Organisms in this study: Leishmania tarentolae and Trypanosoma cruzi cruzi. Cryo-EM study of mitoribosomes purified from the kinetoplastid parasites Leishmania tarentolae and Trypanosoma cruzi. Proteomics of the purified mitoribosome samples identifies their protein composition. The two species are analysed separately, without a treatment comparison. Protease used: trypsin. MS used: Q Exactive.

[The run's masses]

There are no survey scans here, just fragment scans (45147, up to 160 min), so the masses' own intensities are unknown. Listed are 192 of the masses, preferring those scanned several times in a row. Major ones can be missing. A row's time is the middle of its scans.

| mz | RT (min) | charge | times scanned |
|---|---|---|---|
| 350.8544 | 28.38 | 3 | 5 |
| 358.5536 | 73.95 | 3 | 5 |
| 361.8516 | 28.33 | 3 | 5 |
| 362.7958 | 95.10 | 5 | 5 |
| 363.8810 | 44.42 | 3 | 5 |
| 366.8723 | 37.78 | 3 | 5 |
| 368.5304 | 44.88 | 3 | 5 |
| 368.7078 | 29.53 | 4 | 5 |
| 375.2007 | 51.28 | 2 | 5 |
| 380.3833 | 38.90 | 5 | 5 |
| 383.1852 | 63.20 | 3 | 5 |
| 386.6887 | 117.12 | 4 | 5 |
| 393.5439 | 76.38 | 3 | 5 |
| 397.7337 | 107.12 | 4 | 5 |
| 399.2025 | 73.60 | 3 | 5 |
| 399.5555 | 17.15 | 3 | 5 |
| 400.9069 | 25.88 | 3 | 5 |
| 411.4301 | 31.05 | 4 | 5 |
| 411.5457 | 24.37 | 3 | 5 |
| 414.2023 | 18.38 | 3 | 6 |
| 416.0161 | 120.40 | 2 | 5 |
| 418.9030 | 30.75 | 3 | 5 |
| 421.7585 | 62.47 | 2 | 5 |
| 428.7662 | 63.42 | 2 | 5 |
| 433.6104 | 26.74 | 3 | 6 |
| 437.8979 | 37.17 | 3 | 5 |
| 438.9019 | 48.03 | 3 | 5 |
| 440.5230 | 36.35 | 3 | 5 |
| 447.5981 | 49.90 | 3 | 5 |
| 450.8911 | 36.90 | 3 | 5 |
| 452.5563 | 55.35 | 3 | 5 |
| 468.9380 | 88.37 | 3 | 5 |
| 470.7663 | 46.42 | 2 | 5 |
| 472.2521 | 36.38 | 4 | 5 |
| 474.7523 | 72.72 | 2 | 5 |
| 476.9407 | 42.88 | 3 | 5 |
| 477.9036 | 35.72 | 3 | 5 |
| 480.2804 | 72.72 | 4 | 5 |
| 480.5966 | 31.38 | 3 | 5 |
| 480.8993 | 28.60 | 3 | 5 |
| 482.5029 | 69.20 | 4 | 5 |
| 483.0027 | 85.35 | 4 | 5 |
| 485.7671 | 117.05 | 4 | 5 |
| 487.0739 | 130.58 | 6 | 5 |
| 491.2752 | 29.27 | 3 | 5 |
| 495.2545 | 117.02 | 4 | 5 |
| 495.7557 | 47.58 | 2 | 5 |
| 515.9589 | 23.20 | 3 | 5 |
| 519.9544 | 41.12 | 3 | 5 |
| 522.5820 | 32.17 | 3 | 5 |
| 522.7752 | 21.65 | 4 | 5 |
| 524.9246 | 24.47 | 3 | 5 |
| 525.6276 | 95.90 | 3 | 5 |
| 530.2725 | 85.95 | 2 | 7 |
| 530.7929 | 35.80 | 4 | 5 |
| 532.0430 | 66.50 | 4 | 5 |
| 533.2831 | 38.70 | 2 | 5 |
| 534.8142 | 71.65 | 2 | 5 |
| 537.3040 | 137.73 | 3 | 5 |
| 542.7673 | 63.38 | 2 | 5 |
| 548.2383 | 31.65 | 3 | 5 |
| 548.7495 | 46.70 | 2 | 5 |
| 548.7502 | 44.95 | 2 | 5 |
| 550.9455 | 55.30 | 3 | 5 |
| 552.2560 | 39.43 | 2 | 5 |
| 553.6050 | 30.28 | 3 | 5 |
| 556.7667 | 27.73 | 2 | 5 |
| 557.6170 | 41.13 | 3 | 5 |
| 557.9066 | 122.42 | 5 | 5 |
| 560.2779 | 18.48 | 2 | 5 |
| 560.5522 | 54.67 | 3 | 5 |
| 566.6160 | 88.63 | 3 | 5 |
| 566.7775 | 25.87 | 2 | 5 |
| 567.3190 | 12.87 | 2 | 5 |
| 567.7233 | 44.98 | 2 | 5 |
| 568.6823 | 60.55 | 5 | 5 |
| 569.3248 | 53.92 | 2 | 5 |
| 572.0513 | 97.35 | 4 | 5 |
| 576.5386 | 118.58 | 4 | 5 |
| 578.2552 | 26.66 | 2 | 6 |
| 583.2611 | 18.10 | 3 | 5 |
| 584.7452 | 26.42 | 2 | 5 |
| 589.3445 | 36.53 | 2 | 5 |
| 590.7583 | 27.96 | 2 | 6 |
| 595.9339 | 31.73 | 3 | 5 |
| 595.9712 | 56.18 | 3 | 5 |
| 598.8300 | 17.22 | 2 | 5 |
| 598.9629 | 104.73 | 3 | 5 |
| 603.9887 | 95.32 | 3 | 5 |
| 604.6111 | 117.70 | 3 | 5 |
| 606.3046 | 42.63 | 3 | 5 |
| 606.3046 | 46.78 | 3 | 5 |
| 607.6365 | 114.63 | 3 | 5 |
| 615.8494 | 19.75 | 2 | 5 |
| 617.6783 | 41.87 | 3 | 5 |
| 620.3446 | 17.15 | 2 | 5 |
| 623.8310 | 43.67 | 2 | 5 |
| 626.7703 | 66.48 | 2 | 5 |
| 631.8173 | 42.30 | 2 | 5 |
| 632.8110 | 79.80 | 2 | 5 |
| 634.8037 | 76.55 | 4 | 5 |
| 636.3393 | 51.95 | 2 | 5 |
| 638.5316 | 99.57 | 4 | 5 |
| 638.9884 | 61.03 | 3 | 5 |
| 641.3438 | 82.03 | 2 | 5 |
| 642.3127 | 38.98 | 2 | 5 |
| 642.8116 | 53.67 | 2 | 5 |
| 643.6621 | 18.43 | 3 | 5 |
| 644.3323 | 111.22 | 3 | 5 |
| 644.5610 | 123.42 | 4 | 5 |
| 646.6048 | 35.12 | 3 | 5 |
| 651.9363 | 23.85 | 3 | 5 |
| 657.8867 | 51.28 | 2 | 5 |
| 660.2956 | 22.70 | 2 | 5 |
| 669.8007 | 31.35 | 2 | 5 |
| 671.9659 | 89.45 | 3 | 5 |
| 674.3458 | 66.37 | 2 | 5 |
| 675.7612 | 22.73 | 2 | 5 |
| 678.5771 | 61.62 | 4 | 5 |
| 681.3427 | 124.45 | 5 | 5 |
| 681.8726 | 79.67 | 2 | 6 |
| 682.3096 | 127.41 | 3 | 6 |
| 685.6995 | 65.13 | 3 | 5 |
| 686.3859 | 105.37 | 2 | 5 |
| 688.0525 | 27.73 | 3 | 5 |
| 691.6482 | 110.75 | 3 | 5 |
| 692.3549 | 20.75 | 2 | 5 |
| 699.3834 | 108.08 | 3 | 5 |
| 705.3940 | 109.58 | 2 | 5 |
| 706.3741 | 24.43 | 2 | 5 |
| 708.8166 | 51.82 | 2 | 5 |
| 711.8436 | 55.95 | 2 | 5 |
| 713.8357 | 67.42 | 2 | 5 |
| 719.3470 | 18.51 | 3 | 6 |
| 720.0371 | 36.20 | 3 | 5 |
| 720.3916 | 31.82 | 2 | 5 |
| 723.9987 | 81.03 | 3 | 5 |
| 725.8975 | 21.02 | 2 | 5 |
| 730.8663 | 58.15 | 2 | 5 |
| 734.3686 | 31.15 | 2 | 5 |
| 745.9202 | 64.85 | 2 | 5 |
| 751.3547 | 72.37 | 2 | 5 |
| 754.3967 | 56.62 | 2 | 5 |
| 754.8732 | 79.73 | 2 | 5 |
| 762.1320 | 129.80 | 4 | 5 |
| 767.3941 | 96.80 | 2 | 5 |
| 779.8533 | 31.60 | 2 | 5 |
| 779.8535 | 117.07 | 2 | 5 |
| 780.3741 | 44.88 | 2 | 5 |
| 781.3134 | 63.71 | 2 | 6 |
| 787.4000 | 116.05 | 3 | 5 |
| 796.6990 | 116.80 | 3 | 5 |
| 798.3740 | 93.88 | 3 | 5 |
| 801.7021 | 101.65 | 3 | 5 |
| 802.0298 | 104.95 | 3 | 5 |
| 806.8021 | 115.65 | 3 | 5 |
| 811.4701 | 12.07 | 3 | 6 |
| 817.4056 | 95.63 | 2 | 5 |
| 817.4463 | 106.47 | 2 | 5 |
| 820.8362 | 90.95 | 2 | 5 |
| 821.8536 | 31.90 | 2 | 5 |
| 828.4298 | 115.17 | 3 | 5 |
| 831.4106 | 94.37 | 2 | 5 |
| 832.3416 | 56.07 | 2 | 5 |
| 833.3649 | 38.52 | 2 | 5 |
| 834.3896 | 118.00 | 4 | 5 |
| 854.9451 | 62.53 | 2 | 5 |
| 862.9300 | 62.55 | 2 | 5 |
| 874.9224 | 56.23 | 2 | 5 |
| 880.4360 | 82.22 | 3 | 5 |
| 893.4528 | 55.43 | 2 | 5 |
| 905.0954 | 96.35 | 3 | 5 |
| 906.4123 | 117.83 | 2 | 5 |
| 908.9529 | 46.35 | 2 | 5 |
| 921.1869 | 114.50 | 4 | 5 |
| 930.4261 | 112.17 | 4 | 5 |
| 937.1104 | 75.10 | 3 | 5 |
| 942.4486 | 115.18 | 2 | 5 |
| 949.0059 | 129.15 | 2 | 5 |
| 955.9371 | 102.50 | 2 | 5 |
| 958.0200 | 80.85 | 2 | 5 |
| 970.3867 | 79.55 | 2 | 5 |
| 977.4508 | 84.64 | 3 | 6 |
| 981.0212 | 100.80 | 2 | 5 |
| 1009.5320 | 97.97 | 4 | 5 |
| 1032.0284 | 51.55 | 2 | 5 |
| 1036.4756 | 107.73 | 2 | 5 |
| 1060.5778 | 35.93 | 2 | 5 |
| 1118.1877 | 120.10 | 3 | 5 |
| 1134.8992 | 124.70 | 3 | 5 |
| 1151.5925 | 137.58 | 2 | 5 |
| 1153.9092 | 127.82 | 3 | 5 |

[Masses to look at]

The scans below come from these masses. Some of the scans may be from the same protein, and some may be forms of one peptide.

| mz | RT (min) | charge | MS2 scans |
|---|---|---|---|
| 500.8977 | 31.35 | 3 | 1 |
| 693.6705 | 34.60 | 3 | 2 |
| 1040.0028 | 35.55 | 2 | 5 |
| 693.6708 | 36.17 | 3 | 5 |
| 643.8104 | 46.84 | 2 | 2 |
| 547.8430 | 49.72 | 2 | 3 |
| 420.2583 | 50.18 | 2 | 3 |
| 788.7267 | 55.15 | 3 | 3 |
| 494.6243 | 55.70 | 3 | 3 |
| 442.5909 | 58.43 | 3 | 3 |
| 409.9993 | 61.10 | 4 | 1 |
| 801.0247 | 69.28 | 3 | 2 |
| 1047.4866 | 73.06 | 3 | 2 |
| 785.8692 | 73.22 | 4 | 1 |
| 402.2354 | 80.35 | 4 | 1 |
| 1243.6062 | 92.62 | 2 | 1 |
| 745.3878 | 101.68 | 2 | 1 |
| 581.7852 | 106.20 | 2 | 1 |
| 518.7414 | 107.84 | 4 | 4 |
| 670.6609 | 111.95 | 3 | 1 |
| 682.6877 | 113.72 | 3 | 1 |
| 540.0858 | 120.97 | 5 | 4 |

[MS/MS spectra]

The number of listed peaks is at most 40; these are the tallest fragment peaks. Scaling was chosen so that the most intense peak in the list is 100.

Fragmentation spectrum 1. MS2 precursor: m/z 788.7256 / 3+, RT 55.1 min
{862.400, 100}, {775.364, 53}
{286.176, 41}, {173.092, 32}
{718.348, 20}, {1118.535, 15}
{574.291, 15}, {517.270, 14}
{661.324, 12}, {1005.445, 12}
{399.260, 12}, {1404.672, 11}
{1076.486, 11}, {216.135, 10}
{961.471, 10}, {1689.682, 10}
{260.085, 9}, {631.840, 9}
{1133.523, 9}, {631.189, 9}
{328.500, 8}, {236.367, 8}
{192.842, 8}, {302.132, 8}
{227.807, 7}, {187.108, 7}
Peak labels:
- 517.27: y6+
- 574.29: y7+ +G
- 661.32: y8+ +S
- 718.35: y9+ +G
- 775.36: y10+ +G
- 862.40: y11+ +S
- 961.47: y12+ +V
- 1076.49: y13+ +D
- 1133.52: y14+ +G
- 173.09: b2+ +TA
- 286.18: b3+ +L
- 399.26: b4+ +L
- 187.11: internal-VS
- 216.14: internal-SK
- 302.13: internal-DVS
Assignment: TALLSKPSSTSASGDVSGGSGGGGQAK
P(correct): 90%
Also possible: none close
Protein: Ribosomal protein L30 ferredoxin-like fold domain-containing protein (ECC02_005317, A0A7J6Y554, Trypanosoma cruzi)

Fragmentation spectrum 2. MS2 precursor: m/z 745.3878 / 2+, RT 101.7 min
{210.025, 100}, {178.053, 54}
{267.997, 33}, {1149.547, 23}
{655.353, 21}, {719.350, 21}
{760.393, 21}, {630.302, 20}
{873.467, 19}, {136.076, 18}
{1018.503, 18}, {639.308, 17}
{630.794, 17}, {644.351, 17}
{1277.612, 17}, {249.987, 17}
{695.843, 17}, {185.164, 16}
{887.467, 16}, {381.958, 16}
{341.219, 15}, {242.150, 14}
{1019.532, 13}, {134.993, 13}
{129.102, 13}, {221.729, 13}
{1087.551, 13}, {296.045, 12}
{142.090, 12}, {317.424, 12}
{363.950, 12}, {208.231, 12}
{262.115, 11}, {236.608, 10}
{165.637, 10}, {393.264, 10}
Peak labels:
- 644.35: y5+
- 887.47: y7+ +DK
- 1018.50: y8+ +M
- 1149.55: y9+ +M
- 1277.61: y10+ +Q
- 639.31: y10++
- 695.84: y11++ +L
- 341.22: b3+ +VLQ
- 1087.55: b9+
- 630.30: y10-H2O++
- 630.79: y10-NH3++
- 185.16: a2+
Assignment: VLQMMDKLQMPR
P(correct): 99%
Also possible: none close
Protein: Kinetoplast polyadenylation/uridylation factor 2 (C3747_12g97, A0A2V2XEU5, Trypanosoma cruzi)

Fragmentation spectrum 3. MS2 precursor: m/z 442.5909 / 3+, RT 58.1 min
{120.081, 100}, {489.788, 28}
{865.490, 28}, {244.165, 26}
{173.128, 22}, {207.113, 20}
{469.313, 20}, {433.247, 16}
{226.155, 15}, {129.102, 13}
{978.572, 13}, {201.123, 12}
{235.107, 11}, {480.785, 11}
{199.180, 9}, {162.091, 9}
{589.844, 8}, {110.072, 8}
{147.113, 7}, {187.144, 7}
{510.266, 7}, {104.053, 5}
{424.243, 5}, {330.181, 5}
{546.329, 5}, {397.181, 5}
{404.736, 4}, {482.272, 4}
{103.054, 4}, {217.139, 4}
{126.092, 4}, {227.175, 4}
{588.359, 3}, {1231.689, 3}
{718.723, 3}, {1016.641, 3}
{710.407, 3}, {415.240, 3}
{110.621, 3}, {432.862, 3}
Peak labels:
- 147.11: y1+ +K
- 244.17: y2+ +P
- 469.31: y4+ +PK
- 404.74: y7++ +TTH
- 865.49: y8+ +G
- 433.25: y8++
- 978.57: y9+ +L
- 489.79: y9++
- 546.33: y10++ +I
- 589.84: y11++ +S
- 235.11: b2+ +FS
- 129.10: y1-H2O+
- 226.16: y2-H2O+
- 424.24: y8-H2O++
- 480.79: y9-H2O++
- 330.18: b3-H2O+
- 207.11: a2+
- 173.13: internal-SI-CO
- 199.18: internal-IL-CO
- 201.12: internal-SI
- 227.18: internal-IL
- 397.18: internal-GTTH
- 110.07: imm(H)
- 120.08: imm(F)
Assignment: FSILGTTHPKPK
P(correct): 99%
Also possible: none close
Protein: Uncharacterized protein (LtaPh_3642500, A0A640KVA3, Leishmania tarentolae)

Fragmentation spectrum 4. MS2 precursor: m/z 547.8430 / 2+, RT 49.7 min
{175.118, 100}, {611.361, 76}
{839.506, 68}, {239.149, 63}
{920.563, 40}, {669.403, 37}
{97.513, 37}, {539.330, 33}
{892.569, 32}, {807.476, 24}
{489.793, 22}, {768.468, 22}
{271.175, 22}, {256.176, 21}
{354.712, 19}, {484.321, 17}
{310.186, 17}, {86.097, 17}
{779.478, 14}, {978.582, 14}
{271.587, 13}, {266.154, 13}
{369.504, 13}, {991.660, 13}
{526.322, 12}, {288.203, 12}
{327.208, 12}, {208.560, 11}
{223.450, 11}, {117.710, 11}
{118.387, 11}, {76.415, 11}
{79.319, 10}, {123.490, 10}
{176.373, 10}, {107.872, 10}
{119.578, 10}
Peak labels:
- 175.12: y1+ +R
- 288.20: y2+ +L
- 484.32: y4+ +PV
- 669.40: y6+ +AN
- 768.47: y7+ +V
- 839.51: y8+ +A
- 256.18: b2+ +VR
- 327.21: b3+ +A
- 611.36: b6+ +VAN
- 354.71: b7++ +P
- 807.48: b8+ +V
- 920.56: b9+ +L
- 271.18: y2-NH3+
- 978.58: y9-NH3+
- 489.79: y9-NH3++
- 239.15: b2-NH3+
- 310.19: b3-NH3+
- 892.57: a9+
- 539.33: p-NH3++
- 86.10: imm(L/I)
Assignment: VRAVANPVLR
P(correct): 99%
Also possible: none close
Protein: Ribosomal protein L30 ferredoxin-like fold domain-containing protein (ECC02_005317, A0A7J6Y554, Trypanosoma cruzi)

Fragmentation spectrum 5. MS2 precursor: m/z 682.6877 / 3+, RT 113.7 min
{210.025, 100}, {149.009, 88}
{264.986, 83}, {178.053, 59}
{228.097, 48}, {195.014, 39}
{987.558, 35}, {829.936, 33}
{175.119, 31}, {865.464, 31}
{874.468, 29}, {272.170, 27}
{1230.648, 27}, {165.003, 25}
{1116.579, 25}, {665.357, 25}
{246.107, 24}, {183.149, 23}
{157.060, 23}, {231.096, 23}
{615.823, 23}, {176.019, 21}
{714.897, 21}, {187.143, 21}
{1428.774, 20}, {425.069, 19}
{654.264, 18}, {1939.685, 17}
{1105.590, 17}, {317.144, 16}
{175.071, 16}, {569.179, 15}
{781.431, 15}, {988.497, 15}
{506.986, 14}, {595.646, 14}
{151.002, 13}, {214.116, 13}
Peak labels:
- 175.12: y1+ +R
- 874.47: y7+
- 987.56: y8+ +L
- 1230.65: y10+ +NE
- 615.82: y10++
- 665.36: y11++ +V
- 1428.77: y12+ +V
- 714.90: y12++
- 829.94: y14++ +TE
- 865.46: y15++ +A
- 175.07: b2+ +SS
- 246.11: b3+ +A
- 317.14: b4+ +A
- 157.06: b2-H2O+
- 228.10: b3-H2O+
- 214.12: internal-AAA
Assignment: SSAAATEVVNELNTDLKQR
P(correct): 99%
Also possible: none close
Protein: Uncharacterized protein (ECC02_007521, A0A7J6XZB3, Trypanosoma cruzi)

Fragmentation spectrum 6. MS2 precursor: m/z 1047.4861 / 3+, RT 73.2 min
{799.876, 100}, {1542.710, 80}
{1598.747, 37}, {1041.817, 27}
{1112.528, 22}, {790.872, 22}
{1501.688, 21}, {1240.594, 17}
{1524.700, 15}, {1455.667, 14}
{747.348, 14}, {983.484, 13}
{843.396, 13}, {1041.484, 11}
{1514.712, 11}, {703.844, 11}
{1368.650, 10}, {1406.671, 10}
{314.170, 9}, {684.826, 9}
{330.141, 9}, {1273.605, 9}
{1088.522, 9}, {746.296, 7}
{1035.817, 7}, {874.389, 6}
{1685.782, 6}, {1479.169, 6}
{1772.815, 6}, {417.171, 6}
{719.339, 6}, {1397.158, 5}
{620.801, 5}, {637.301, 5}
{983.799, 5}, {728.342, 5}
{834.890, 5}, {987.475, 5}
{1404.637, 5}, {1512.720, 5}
Peak labels:
- 330.14: y3+ +HSS
- 417.17: y4+ +S
- 746.30: y7+ +EEA
- 874.39: y8+ +K
- 987.48: y9+ +L
- 1088.52: y10+ +T
- 1273.61: y12+ +GQ
- 637.30: y12++
- 1404.64: y13+ +M
- 1501.69: y14+ +P
- 1598.75: y15+ +P
- 799.88: y15++
- 1685.78: y16+ +S
- 843.40: y16++
- 1772.82: y17+ +S
- 314.17: b3+ +ALE
- 983.48: b9+
- 1112.53: b10+ +E
- 1240.59: b11+ +Q
- 620.80: b11++
- 1368.65: b12+ +Q
- 684.83: b12++
- 1455.67: b13+ +S
- 728.34: b13++
- 1542.71: b14+ +S
- 790.87: y15-H2O++
- 834.89: y16-NH3++
- 719.34: b13-H2O++
- 1524.70: b14-H2O+
- 1397.16: b26-H2O++
- 1514.71: a14+
- 1041.48: p-H2O+++
- 1041.82: p-NH3+++
Assignment: ALEAAQRNEEQQSSPPMGQTLKEEASHSS
P(correct): 99%
Also possible: none close
Protein: Ribosomal protein L30 ferredoxin-like fold domain-containing protein (ECC02_005317, A0A7J6Y554, Trypanosoma cruzi)

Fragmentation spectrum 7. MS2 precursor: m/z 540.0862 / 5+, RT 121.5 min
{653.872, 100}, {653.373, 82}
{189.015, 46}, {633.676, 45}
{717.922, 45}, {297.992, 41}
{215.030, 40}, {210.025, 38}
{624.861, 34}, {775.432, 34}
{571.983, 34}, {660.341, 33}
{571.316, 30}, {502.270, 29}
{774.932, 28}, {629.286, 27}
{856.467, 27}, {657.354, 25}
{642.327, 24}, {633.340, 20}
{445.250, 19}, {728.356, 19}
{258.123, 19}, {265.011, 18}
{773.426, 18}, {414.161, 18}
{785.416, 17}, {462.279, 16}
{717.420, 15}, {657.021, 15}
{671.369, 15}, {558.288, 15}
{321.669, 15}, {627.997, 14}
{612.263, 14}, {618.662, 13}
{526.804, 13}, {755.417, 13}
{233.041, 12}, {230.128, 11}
Peak labels:
- 462.28: y7++
- 526.80: y8++ +E
- 624.86: y10++ +PV
- 653.37: y11++ +G
- 717.42: y12++ +K
- 774.93: y13++ +D
- 856.47: y14++ +Y
- 571.32: y14+++
- 633.34: y15+++ +W
- 657.02: y16+++ +A
- 258.12: b5++
- 629.29: b6+ +N
- 728.36: b7+ +V
- 612.26: b6-NH3+
- 414.16: internal-PSDN
- 633.68: y15+++ iso1
- 653.87: y11++ iso1
- 657.35: y16+++ iso1
- 775.43: y13++ iso1
Assignment: SKPSDNVAWYDKGPVEWLPRPVR
P(correct): 99%
Also possible: none close
Protein: Uncharacterized protein (LtaPh_3642500, A0A640KVA3, Leishmania tarentolae)

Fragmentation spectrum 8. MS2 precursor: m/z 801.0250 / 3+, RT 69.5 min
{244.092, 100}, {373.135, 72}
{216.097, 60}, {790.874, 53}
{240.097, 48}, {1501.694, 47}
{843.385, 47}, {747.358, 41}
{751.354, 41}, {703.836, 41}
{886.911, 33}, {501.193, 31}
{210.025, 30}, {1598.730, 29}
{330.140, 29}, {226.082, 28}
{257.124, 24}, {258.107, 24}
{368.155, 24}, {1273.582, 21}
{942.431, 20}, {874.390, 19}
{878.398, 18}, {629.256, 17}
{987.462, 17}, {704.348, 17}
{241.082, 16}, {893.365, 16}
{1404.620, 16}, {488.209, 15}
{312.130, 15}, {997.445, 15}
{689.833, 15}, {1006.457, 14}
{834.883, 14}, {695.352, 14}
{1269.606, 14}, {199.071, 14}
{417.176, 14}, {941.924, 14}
Relative to scan 6, the neutral mass is about 739.38 Da lighter. The peaks in common include that scan's y4+, y8+, y9+, y12+, y13+, y14+, y15+ and y16++. Moved by the same mass: scan 6's b10+ to 373.14 (b3+ here), b12+ to 629.26 (b5+ here).
Peak labels:
- 330.14: y3+ +HSS
- 417.18: y4+ +S
- 488.21: y5+ +A
- 874.39: y8+ +KEE
- 987.46: y9+ +L
- 1273.58: y12+ +GQT
- 1404.62: y13+ +M
- 1501.69: y14+ +P
- 751.35: y14++
- 1598.73: y15+ +P
- 843.39: y16++ +S
- 886.91: y17++ +S
- 244.09: b2+ +NE
- 373.14: b3+ +E
- 501.19: b4+ +Q
- 629.26: b5+ +Q
- 312.13: y3-H2O+
- 790.87: y15-H2O++
- 834.88: y16-NH3++
- 878.40: y17-NH3++
- 941.92: y18-H2O++
- 942.43: y18-NH3++
- 1006.46: y19-NH3++
- 226.08: b2-H2O+
- 216.10: a2+
- 240.10: internal-EQ-H2O
- 257.12: internal-QQ
- 258.11: internal-EQ
Assignment: NEEQQSSPPMGQTLKEEASHSS
P(correct): 99%
Also possible: none close
Protein: Ribosomal protein L30 ferredoxin-like fold domain-containing protein (ECC02_005317, A0A7J6Y554, Trypanosoma cruzi)

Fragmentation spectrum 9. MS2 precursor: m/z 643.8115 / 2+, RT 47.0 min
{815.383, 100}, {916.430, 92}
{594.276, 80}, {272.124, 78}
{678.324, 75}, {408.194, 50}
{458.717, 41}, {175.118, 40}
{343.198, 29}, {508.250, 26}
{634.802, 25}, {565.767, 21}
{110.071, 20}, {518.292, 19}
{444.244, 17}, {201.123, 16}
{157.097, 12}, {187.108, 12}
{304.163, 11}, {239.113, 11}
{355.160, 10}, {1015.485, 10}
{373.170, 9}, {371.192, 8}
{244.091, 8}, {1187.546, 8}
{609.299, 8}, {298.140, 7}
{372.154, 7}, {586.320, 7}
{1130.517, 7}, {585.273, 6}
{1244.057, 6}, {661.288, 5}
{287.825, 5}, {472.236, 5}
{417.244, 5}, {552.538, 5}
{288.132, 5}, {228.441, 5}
Peak labels:
- 175.12: y1+ +R
- 304.16: y2+ +E
- 417.24: y3+ +L
- 518.29: y4+ +T
- 678.32: y5+ +C(+57.02)
- 815.38: y6+ +H
- 408.19: y6++
- 916.43: y7+ +T
- 458.72: y7++
- 508.25: y8++ +V
- 1130.52: y9+ +D
- 565.77: y9++
- 1187.55: y10+ +G
- 594.28: y10++
- 157.10: b2+ +VG
- 272.12: b3+ +D
- 371.19: b4+ +V
- 472.24: b5+ +T
- 609.30: b6+ +H
- 585.27: y10-H2O++
- 343.20: a4+
- 444.24: a5+
- 634.80: p-H2O++
- 201.12: internal-VT
- 239.11: internal-TH
- 373.17: internal-GDVT
- 110.07: imm(H)
Assignment: VGDVTHC(+57.02)TLER
P(correct): 99%
Also possible: none close
Protein: Putative RNA-binding protein (C3747_181g20, A0A2V2W4F7, Trypanosoma cruzi)

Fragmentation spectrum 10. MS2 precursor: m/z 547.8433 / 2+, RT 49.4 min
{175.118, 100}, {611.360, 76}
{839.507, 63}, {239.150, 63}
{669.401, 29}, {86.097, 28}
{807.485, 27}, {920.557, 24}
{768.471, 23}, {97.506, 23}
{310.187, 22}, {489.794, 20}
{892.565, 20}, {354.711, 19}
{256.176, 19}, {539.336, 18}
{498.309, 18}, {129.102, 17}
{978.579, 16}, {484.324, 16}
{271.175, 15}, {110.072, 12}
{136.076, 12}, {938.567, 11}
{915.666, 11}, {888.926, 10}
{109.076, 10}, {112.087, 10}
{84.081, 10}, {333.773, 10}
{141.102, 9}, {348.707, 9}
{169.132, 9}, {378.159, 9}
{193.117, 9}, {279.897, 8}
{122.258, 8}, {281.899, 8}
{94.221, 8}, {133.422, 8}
Same precursor as scan 4 and at about the same time. Shared peaks include that scan's b7++, b8+, b9+, y1+, y4+, y6+, y7+ and y8+.
Peak labels:
- 175.12: y1+ +R
- 484.32: y4+ +PVL
- 669.40: y6+ +AN
- 768.47: y7+ +V
- 839.51: y8+ +A
- 498.31: y9++ +R
- 256.18: b2+ +VR
- 611.36: b6+
- 354.71: b7++ +P
- 807.49: b8+ +V
- 920.56: b9+ +L
- 271.18: y2-NH3+
- 978.58: y9-NH3+
- 489.79: y9-NH3++
- 239.15: b2-NH3+
- 310.19: b3-NH3+
- 892.57: a9+
- 86.10: imm(L/I)
- 112.09: imm(R-NH3)
Assignment: VRAVANPVLR
P(correct): 99%
Also possible: none close
Protein: Ribosomal protein L30 ferredoxin-like fold domain-containing protein (ECC02_005317, A0A7J6Y554, Trypanosoma cruzi)

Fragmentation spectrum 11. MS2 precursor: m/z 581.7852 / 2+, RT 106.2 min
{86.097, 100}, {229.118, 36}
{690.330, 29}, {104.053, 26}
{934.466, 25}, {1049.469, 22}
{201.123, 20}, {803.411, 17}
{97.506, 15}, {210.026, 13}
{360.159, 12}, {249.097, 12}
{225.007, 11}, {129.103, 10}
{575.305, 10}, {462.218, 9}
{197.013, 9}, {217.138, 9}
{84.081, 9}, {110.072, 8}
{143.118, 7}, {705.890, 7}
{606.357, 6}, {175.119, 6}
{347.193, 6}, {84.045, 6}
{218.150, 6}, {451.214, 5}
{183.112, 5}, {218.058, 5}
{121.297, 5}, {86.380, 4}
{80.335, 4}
Peak labels:
- 218.15: y2+ +AK
- 347.19: y3+ +E
- 462.22: y4+ +D
- 575.31: y5+ +L
- 690.33: y6+ +D
- 803.41: y7+ +L
- 934.47: y8+ +M
- 1049.47: y9+ +D
- 229.12: b2+ +ID
- 360.16: b3+ +M
- 129.10: y1-H2O+
- 201.12: a2+
- 84.05: imm(E-H2O)
- 84.08: imm(K-NH3)
- 86.10: imm(L/I)
- 104.05: imm(M)
Assignment: IDMLDLDEAK
P(correct): 99%
Also possible: none close
Protein: Ribosomal protein L30 ferredoxin-like fold domain-containing protein (ECC02_005317, A0A7J6Y554, Trypanosoma cruzi)

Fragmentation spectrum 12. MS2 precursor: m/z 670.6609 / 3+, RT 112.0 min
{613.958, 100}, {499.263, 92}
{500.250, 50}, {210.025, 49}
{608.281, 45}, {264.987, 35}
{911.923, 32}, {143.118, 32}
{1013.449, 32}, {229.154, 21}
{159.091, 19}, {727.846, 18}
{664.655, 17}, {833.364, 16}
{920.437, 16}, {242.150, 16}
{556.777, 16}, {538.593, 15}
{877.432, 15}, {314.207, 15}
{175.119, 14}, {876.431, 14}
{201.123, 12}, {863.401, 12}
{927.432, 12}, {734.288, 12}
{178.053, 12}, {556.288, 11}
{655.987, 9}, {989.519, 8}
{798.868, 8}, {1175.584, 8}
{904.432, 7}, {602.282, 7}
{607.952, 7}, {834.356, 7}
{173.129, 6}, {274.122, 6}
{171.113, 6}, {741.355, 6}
Peak labels:
- 175.12: y1+ +R
- 556.29: y4+ +FFS
- 499.26: y8++
- 556.78: y9++ +D
- 920.44: y15++
- 613.96: y15+++
- 171.11: b2+ +GL
- 1013.45: b9+
- 727.85: b13++
- 741.36: y12-NH3++
- 798.87: y13-NH3++
- 863.40: y14-NH3++
- 911.92: y15-NH3++
- 143.12: a2+
- 664.66: p-H2O+++
Assignment: GLPEDTREDAVRDFFSR
P(correct): 90%
Also possible: none close
Protein: Putative RNA-binding protein (C3747_181g20, A0A2V2W4F7, Trypanosoma cruzi)

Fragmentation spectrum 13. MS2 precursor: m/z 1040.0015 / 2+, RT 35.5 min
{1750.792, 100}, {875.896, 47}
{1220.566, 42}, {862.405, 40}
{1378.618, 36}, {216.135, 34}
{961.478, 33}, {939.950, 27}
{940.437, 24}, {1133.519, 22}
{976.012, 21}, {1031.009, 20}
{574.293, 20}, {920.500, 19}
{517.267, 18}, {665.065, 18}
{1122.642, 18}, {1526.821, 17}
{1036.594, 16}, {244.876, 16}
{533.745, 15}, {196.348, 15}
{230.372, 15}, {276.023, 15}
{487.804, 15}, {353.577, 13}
Against scan 1, this peptide measures about 285.17 Da lighter. The peaks in common include scan 1's y6+, y7+, y11+, y12+ and y14+.
Peak labels:
- 517.27: y6+
- 574.29: y7+ +G
- 862.41: y11+
- 961.48: y12+ +V
- 1133.52: y14+ +GD
- 1220.57: y15+ +S
- 1378.62: y17+ +SA
- 1750.79: y21+
- 875.90: y21++
- 939.95: y22++ +K
- 1031.01: p-H2O++
- 216.14: internal-SK
Assignment: LSKPSSTSASGDVSGGSGGGGQAK
P(correct): 90%
Also possible: none close
Protein: Ribosomal protein L30 ferredoxin-like fold domain-containing protein (ECC02_005317, A0A7J6Y554, Trypanosoma cruzi)

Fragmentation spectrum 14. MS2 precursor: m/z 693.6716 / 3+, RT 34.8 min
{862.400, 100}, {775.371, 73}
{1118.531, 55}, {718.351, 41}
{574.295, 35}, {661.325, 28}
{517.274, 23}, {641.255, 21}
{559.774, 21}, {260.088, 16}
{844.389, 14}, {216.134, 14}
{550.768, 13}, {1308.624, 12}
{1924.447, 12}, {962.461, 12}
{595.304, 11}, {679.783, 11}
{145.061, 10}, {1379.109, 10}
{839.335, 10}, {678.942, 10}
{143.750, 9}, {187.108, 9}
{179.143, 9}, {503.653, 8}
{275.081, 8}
Same neutral mass as scan 13, in a different charge state. Shared peaks include that scan's y6+, y7+ and y11+.
Peak labels:
- 517.27: y6+
- 574.30: y7+ +G
- 661.33: y8+ +S
- 718.35: y9+ +G
- 775.37: y10+ +G
- 862.40: y11+ +S
- 1118.53: b12+
- 559.77: b12++
- 844.39: y11-H2O+
- 550.77: b12-H2O++
- 145.06: internal-SG
- 187.11: internal-VS
- 216.13: internal-SK
- 260.09: internal-SGD
Assignment: LSKPSSTSASGDVSGGSGGGGQAK
P(correct): 90%
Also possible: none close
Protein: Ribosomal protein L30 ferredoxin-like fold domain-containing protein (ECC02_005317, A0A7J6Y554, Trypanosoma cruzi)

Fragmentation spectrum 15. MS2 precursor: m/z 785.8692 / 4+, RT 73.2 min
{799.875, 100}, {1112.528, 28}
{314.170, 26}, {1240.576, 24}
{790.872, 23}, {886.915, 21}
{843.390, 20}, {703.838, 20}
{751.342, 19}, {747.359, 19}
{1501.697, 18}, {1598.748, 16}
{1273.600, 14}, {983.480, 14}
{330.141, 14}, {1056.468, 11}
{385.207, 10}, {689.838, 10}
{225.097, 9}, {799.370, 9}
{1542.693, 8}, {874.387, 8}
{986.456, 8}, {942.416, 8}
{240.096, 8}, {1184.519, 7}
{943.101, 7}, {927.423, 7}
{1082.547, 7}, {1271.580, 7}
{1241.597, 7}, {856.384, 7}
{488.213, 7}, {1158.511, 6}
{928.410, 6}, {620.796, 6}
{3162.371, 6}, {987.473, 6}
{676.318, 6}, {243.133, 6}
The same neutral mass as scan 6, in a different charge state and at about the same time. Shared peaks include scan 6's y3+, y8+, y9+, y12+, y14+, y15+, y15++ and y16++.
Peak labels:
- 330.14: y3+ +HSS
- 488.21: y5+ +AS
- 874.39: y8+ +KEE
- 987.47: y9+ +L
- 1273.60: y12+ +GQT
- 1501.70: y14+ +PM
- 751.34: y14++
- 1598.75: y15+ +P
- 799.88: y15++
- 843.39: y16++ +S
- 886.92: y17++ +S
- 943.10: y26+++
- 314.17: b3+ +ALE
- 385.21: b4+ +A
- 983.48: b9+
- 1112.53: b10+ +E
- 1240.58: b11+ +Q
- 620.80: b11++
- 1542.69: b14+ +QSS
- 856.38: y8-H2O+
- 790.87: y15-H2O++
- 942.42: y18-NH3++
- 676.32: b12-NH3++
- 225.10: internal-SH
- 243.13: internal-LE
Assignment: ALEAAQRNEEQQSSPPMGQTLKEEASHSS
P(correct): 99%
Also possible: none close
Protein: Ribosomal protein L30 ferredoxin-like fold domain-containing protein (ECC02_005317, A0A7J6Y554, Trypanosoma cruzi)

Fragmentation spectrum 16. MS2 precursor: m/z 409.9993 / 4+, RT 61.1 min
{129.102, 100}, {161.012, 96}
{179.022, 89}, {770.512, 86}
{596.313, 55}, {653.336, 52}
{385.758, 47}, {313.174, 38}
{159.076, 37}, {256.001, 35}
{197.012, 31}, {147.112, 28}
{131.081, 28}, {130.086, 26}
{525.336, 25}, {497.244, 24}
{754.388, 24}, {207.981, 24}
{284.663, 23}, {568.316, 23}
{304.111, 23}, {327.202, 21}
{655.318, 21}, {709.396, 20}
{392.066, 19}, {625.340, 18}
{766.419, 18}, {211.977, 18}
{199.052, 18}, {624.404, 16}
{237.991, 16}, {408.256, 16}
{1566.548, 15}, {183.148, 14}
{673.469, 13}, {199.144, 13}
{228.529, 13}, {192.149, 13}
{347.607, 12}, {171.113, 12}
Peak labels:
- 147.11: y1+ +K
- 673.47: y6+
- 770.51: y7+ +P
- 385.76: y7++
- 159.08: b2+ +TG
- 655.32: b6+
- 754.39: b7+ +V
- 129.10: y1-H2O+
- 130.09: y1-NH3+
- 131.08: a2+
- 327.20: internal-NVL
- 497.24: internal-PREN
- 525.34: internal-PTKVV
- 596.31: internal-PRENV
- 624.40: internal-PTKVVV
- 709.40: internal-PRENVL
Assignment: TGPRENVLPTKVVVK
P(correct): 90%
Also possible: none close
Protein: Putative RNA-binding protein (C3747_181g20, A0A2V2W4F7, Trypanosoma cruzi)

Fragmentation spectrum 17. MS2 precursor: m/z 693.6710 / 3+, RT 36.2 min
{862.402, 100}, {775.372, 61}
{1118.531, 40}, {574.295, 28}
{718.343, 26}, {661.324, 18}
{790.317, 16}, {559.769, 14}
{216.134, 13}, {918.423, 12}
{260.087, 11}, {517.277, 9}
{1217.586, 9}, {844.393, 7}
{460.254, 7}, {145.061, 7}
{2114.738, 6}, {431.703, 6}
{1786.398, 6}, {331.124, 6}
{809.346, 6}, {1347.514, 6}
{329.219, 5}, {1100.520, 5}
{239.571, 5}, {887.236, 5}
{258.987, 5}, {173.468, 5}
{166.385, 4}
The same precursor as scan 14. Shared peaks include scan 14's b12+, b12++, y6+, y7+, y8+, y9+, y10+ and y11+.
Peak labels:
- 460.25: y5+
- 517.28: y6+ +G
- 574.30: y7+ +G
- 661.32: y8+ +S
- 718.34: y9+ +G
- 775.37: y10+ +G
- 862.40: y11+ +S
- 431.70: y11++
- 329.22: b3+ +LSK
- 1118.53: b12+
- 559.77: b12++
- 1217.59: b13+ +V
- 844.39: y11-H2O+
- 1100.52: b12-H2O+
- 145.06: internal-SG
- 216.13: internal-SK
- 260.09: internal-SGD
- 331.12: internal-ASGD
Assignment: LSKPSSTSASGDVSGGSGGGGQAK
P(correct): 90%
Also possible: none close
Protein: Ribosomal protein L30 ferredoxin-like fold domain-containing protein (ECC02_005317, A0A7J6Y554, Trypanosoma cruzi)

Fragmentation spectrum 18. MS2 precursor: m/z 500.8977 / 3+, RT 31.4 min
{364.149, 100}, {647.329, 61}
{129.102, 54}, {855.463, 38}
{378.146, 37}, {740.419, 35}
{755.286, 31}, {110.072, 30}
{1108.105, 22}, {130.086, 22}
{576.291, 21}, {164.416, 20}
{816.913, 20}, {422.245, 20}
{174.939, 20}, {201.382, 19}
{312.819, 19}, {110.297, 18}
Peak labels:
- 576.29: y4+
- 647.33: y5+ +A
- 755.29: b6+
- 378.15: b6++
- 110.07: imm(H)
Assignment: C(+57.02)DREGHVALQC(+57.02)R
P(correct): 90%
Also possible: none close
Protein: Putative RNA-binding protein (C3747_181g20, A0A2V2W4F7, Trypanosoma cruzi)

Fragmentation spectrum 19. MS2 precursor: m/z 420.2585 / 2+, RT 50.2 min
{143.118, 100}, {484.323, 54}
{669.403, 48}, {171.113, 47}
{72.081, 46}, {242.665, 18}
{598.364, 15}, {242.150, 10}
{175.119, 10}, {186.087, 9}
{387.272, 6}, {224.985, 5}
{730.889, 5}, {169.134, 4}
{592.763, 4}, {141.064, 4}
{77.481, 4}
Relative to scan 4, the neutral mass is about 255.17 Da lighter. Recurring here: that scan's y1+, y4+ and y6+.
Peak labels:
- 175.12: y1+ +R
- 387.27: y3+ +VL
- 484.32: y4+ +P
- 242.67: y4++
- 598.36: y5+ +N
- 669.40: y6+ +A
- 171.11: b2+ +AV
- 242.15: b3+ +A
- 143.12: a2+
- 186.09: internal-AN
- 72.08: imm(V)
Assignment: AVANPVLR
P(correct): 99%
Also possible: none close
Protein: Ribosomal protein L30 ferredoxin-like fold domain-containing protein (ECC02_005317, A0A7J6Y554, Trypanosoma cruzi)

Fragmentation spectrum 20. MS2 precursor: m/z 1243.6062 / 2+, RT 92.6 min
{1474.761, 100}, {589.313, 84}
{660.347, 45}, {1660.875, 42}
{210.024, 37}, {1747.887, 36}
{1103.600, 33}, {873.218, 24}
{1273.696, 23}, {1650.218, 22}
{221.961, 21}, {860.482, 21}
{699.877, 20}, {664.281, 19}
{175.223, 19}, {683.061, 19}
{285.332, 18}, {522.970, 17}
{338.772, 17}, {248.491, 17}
Peak labels:
- 589.31: y5+
- 660.35: y6+ +A
- 1103.60: y11+
- 1273.70: y13+ +AV
- 1474.76: y16+ +GGS
- 1660.88: y18+ +SV
- 1747.89: y19+ +S
Assignment: SSSTSTSTSSVGGSAVAATSIAPGPYR
P(correct): 90%
Also possible: none close
Protein: Ribosomal protein L30 ferredoxin-like fold domain-containing protein (ECC02_005317, A0A7J6Y554, Trypanosoma cruzi)

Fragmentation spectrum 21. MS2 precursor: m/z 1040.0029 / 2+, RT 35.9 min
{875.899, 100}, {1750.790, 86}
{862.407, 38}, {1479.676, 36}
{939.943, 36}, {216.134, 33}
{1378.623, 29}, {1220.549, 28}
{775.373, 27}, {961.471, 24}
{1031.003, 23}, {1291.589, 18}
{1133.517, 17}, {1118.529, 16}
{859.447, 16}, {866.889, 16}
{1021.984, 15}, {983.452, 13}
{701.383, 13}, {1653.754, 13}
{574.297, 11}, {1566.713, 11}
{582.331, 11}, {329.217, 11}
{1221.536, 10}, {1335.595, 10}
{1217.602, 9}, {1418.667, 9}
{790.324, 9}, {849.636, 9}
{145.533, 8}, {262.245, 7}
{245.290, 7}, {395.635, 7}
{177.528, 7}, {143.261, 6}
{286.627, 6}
The same neutral mass as scan 17, at another charge and at about the same time. Recurring here: scan 17's b3+, b12+, b13+, y7+, y10+ and y11+.
Peak labels:
- 574.30: y7+
- 775.37: y10+ +GGS
- 862.41: y11+ +S
- 961.47: y12+ +V
- 1133.52: y14+ +GD
- 1220.55: y15+ +S
- 1291.59: y16+ +A
- 1378.62: y17+ +S
- 1479.68: y18+ +T
- 1566.71: y19+ +S
- 1653.75: y20+ +S
- 1750.79: y21+ +P
- 875.90: y21++
- 939.94: y22++ +K
- 983.45: y23++ +S
- 329.22: b3+ +LSK
- 701.38: b7+
- 859.45: b9+ +SA
- 1118.53: b12+ +SGD
- 1217.60: b13+ +V
- 1418.67: b16+ +SGG
- 866.89: y21-H2O++
- 582.33: b6-H2O+
- 1031.00: p-H2O++
- 216.13: internal-SK
Assignment: LSKPSSTSASGDVSGGSGGGGQAK
P(correct): 99%
Also possible: none close
Protein: Ribosomal protein L30 ferredoxin-like fold domain-containing protein (ECC02_005317, A0A7J6Y554, Trypanosoma cruzi)

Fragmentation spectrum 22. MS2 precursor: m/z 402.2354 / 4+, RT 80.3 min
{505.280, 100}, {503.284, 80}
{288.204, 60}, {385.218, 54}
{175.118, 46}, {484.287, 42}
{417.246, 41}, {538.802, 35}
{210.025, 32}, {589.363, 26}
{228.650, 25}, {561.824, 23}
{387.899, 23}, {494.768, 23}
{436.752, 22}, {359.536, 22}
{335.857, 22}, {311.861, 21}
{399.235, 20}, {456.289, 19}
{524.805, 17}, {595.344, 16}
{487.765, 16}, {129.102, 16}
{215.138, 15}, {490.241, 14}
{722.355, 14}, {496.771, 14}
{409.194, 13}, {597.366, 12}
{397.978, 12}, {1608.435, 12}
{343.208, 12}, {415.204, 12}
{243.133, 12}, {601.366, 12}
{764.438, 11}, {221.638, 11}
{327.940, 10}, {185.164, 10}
Peak labels:
- 175.12: y1+ +R
- 288.20: y2+ +L
- 417.25: y3+ +E
- 601.37: y5+ +AL
- 436.75: y7++ +RD
- 505.28: y8++ +H
- 561.82: y9++ +L
- 385.22: b3+ +LRD
- 484.29: b4+ +V
- 597.37: b5+ +L
- 503.28: b8++ +HRD
- 335.86: b8+++
- 538.80: b9++ +A
- 359.54: b9+++
- 595.34: b10++ +L
- 399.24: y3-H2O+
- 496.77: y8-NH3++
- 494.77: b8-NH3++
- 456.29: a4+
- 397.98: p-NH3++++
- 215.14: internal-LE-CO
- 243.13: internal-LE
- 409.19: internal-HRD
Assignment: LRDVLHRDALELR
P(correct): 99%
Also possible: none close
Protein: Ribosomal protein L30 ferredoxin-like fold domain-containing protein (ECC02_005317, A0A7J6Y554, Trypanosoma cruzi)

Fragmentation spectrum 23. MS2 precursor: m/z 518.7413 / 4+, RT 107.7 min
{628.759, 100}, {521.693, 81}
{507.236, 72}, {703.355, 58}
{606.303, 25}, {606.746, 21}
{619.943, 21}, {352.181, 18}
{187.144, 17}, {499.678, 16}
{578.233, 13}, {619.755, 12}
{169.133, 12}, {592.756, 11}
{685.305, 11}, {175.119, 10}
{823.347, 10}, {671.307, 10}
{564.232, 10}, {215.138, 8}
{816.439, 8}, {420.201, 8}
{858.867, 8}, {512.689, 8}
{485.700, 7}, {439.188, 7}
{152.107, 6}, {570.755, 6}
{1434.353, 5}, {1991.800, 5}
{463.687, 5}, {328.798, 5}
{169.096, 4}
Peak labels: none
Assignment: unknown

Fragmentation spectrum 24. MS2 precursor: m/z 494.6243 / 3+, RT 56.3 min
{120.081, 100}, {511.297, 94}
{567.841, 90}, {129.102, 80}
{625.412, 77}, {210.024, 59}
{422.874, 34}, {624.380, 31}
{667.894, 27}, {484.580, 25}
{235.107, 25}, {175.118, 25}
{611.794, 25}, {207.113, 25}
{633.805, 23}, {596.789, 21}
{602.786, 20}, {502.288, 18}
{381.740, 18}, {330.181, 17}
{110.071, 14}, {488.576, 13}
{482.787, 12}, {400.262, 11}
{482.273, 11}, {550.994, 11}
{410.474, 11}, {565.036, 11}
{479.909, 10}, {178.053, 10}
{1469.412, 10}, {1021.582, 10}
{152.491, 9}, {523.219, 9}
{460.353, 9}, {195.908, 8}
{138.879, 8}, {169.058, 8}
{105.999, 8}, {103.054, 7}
Compared with scan 3, the neutral mass is about 156.10 Da heavier. The peaks in common include scan 3's b2+. Shifted by that mass, divided by the ion's charge: scan 3's y2+ to 400.26 (y3+ here), y4+ to 625.41 (y5+ here), y7++ to 482.79 (y8++ here), y8+ to 1021.58 (y9+ here), y8++ to 511.30 (y9++ here).
Peak labels:
- 175.12: y1+ +R
- 400.26: y3+ +PK
- 625.41: y5+ +PK
- 381.74: y6++ +H
- 482.79: y8++ +TT
- 1021.58: y9+ +G
- 511.30: y9++
- 567.84: y10++ +L
- 624.38: y11++ +I
- 667.89: y12++ +S
- 235.11: b2+ +FS
- 502.29: y9-H2O++
- 330.18: b3-H2O+
- 207.11: a2+
- 110.07: imm(H)
- 120.08: imm(F)
Assignment: FSILGTTHPKPKR
P(correct): 99%
Also possible: none close
Protein: Uncharacterized protein (LtaPh_3642500, A0A640KVA3, Leishmania tarentolae)

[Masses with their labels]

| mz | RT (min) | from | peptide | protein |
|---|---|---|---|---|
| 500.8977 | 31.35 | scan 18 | C(+57.02)DREGHVALQC(+57.02)R | Putative RNA-binding protein (A0A2V2W4F7) |
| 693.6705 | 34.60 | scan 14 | LSKPSSTSASGDVSGGSGGGGQAK | Ribosomal protein L30 ferredoxin-like fold domain-containing protein (A0A7J6Y554) |
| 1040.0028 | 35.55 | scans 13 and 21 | LSKPSSTSASGDVSGGSGGGGQAK | Ribosomal protein L30 ferredoxin-like fold domain-containing protein (A0A7J6Y554) |
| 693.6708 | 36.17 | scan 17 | LSKPSSTSASGDVSGGSGGGGQAK | Ribosomal protein L30 ferredoxin-like fold domain-containing protein (A0A7J6Y554) |
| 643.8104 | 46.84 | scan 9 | VGDVTHC(+57.02)TLER | Putative RNA-binding protein (A0A2V2W4F7) |
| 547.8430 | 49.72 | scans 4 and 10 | VRAVANPVLR | Ribosomal protein L30 ferredoxin-like fold domain-containing protein (A0A7J6Y554) |
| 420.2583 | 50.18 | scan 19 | AVANPVLR | Ribosomal protein L30 ferredoxin-like fold domain-containing protein (A0A7J6Y554) |
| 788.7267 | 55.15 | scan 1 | TALLSKPSSTSASGDVSGGSGGGGQAK | Ribosomal protein L30 ferredoxin-like fold domain-containing protein (A0A7J6Y554) |
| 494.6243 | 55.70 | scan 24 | FSILGTTHPKPKR | Uncharacterized protein (A0A640KVA3) |
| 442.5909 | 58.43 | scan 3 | FSILGTTHPKPK | Uncharacterized protein (A0A640KVA3) |
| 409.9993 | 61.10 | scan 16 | TGPRENVLPTKVVVK | Putative RNA-binding protein (A0A2V2W4F7) |
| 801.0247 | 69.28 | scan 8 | NEEQQSSPPMGQTLKEEASHSS | Ribosomal protein L30 ferredoxin-like fold domain-containing protein (A0A7J6Y554) |
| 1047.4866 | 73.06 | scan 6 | ALEAAQRNEEQQSSPPMGQTLKEEASHSS | Ribosomal protein L30 ferredoxin-like fold domain-containing protein (A0A7J6Y554) |
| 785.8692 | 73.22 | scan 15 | ALEAAQRNEEQQSSPPMGQTLKEEASHSS | Ribosomal protein L30 ferredoxin-like fold domain-containing protein (A0A7J6Y554) |
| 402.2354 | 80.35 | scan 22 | LRDVLHRDALELR | Ribosomal protein L30 ferredoxin-like fold domain-containing protein (A0A7J6Y554) |
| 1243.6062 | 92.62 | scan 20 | SSSTSTSTSSVGGSAVAATSIAPGPYR | Ribosomal protein L30 ferredoxin-like fold domain-containing protein (A0A7J6Y554) |
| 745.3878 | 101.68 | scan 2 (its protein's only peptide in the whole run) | VLQMMDKLQMPR | Kinetoplast polyadenylation/uridylation factor 2 (A0A2V2XEU5) (rests on one peptide) |
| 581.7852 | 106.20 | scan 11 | IDMLDLDEAK | Ribosomal protein L30 ferredoxin-like fold domain-containing protein (A0A7J6Y554) |
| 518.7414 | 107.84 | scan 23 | no label | - |
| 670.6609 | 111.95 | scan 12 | GLPEDTREDAVRDFFSR | Putative RNA-binding protein (A0A2V2W4F7) |
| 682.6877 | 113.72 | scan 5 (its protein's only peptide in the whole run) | SSAAATEVVNELNTDLKQR | Uncharacterized protein (A0A7J6XZB3) (rests on one peptide) |
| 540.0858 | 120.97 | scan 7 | SKPSDNVAWYDKGPVEWLPRPVR | Uncharacterized protein (A0A640KVA3) |

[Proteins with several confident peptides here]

- Scans 1, 4, 6, 8, 10, 11, 13, 14, 15, 17, 19, 20, 21 and 22: 9 peptides of Ribosomal protein L30 ferredoxin-like fold domain-containing protein (ECC02_005317, A0A7J6Y554, Trypanosoma cruzi). These scans cover residues 21-74, 132-141, 166-175, 188-200 and 208-236 of its 236 residues.
- Scans 3, 7 and 24: 3 peptides of Uncharacterized protein (LtaPh_3642500, A0A640KVA3, Leishmania tarentolae). These scans cover residues 15-27 and 38-60 of its 184 residues.
- Scans 9, 12, 16 and 18: 4 peptides of Putative RNA-binding protein (C3747_181g20, A0A2V2W4F7, Trypanosoma cruzi). These scans cover residues 9-36, 190-204 and 276-287 of its 419 residues.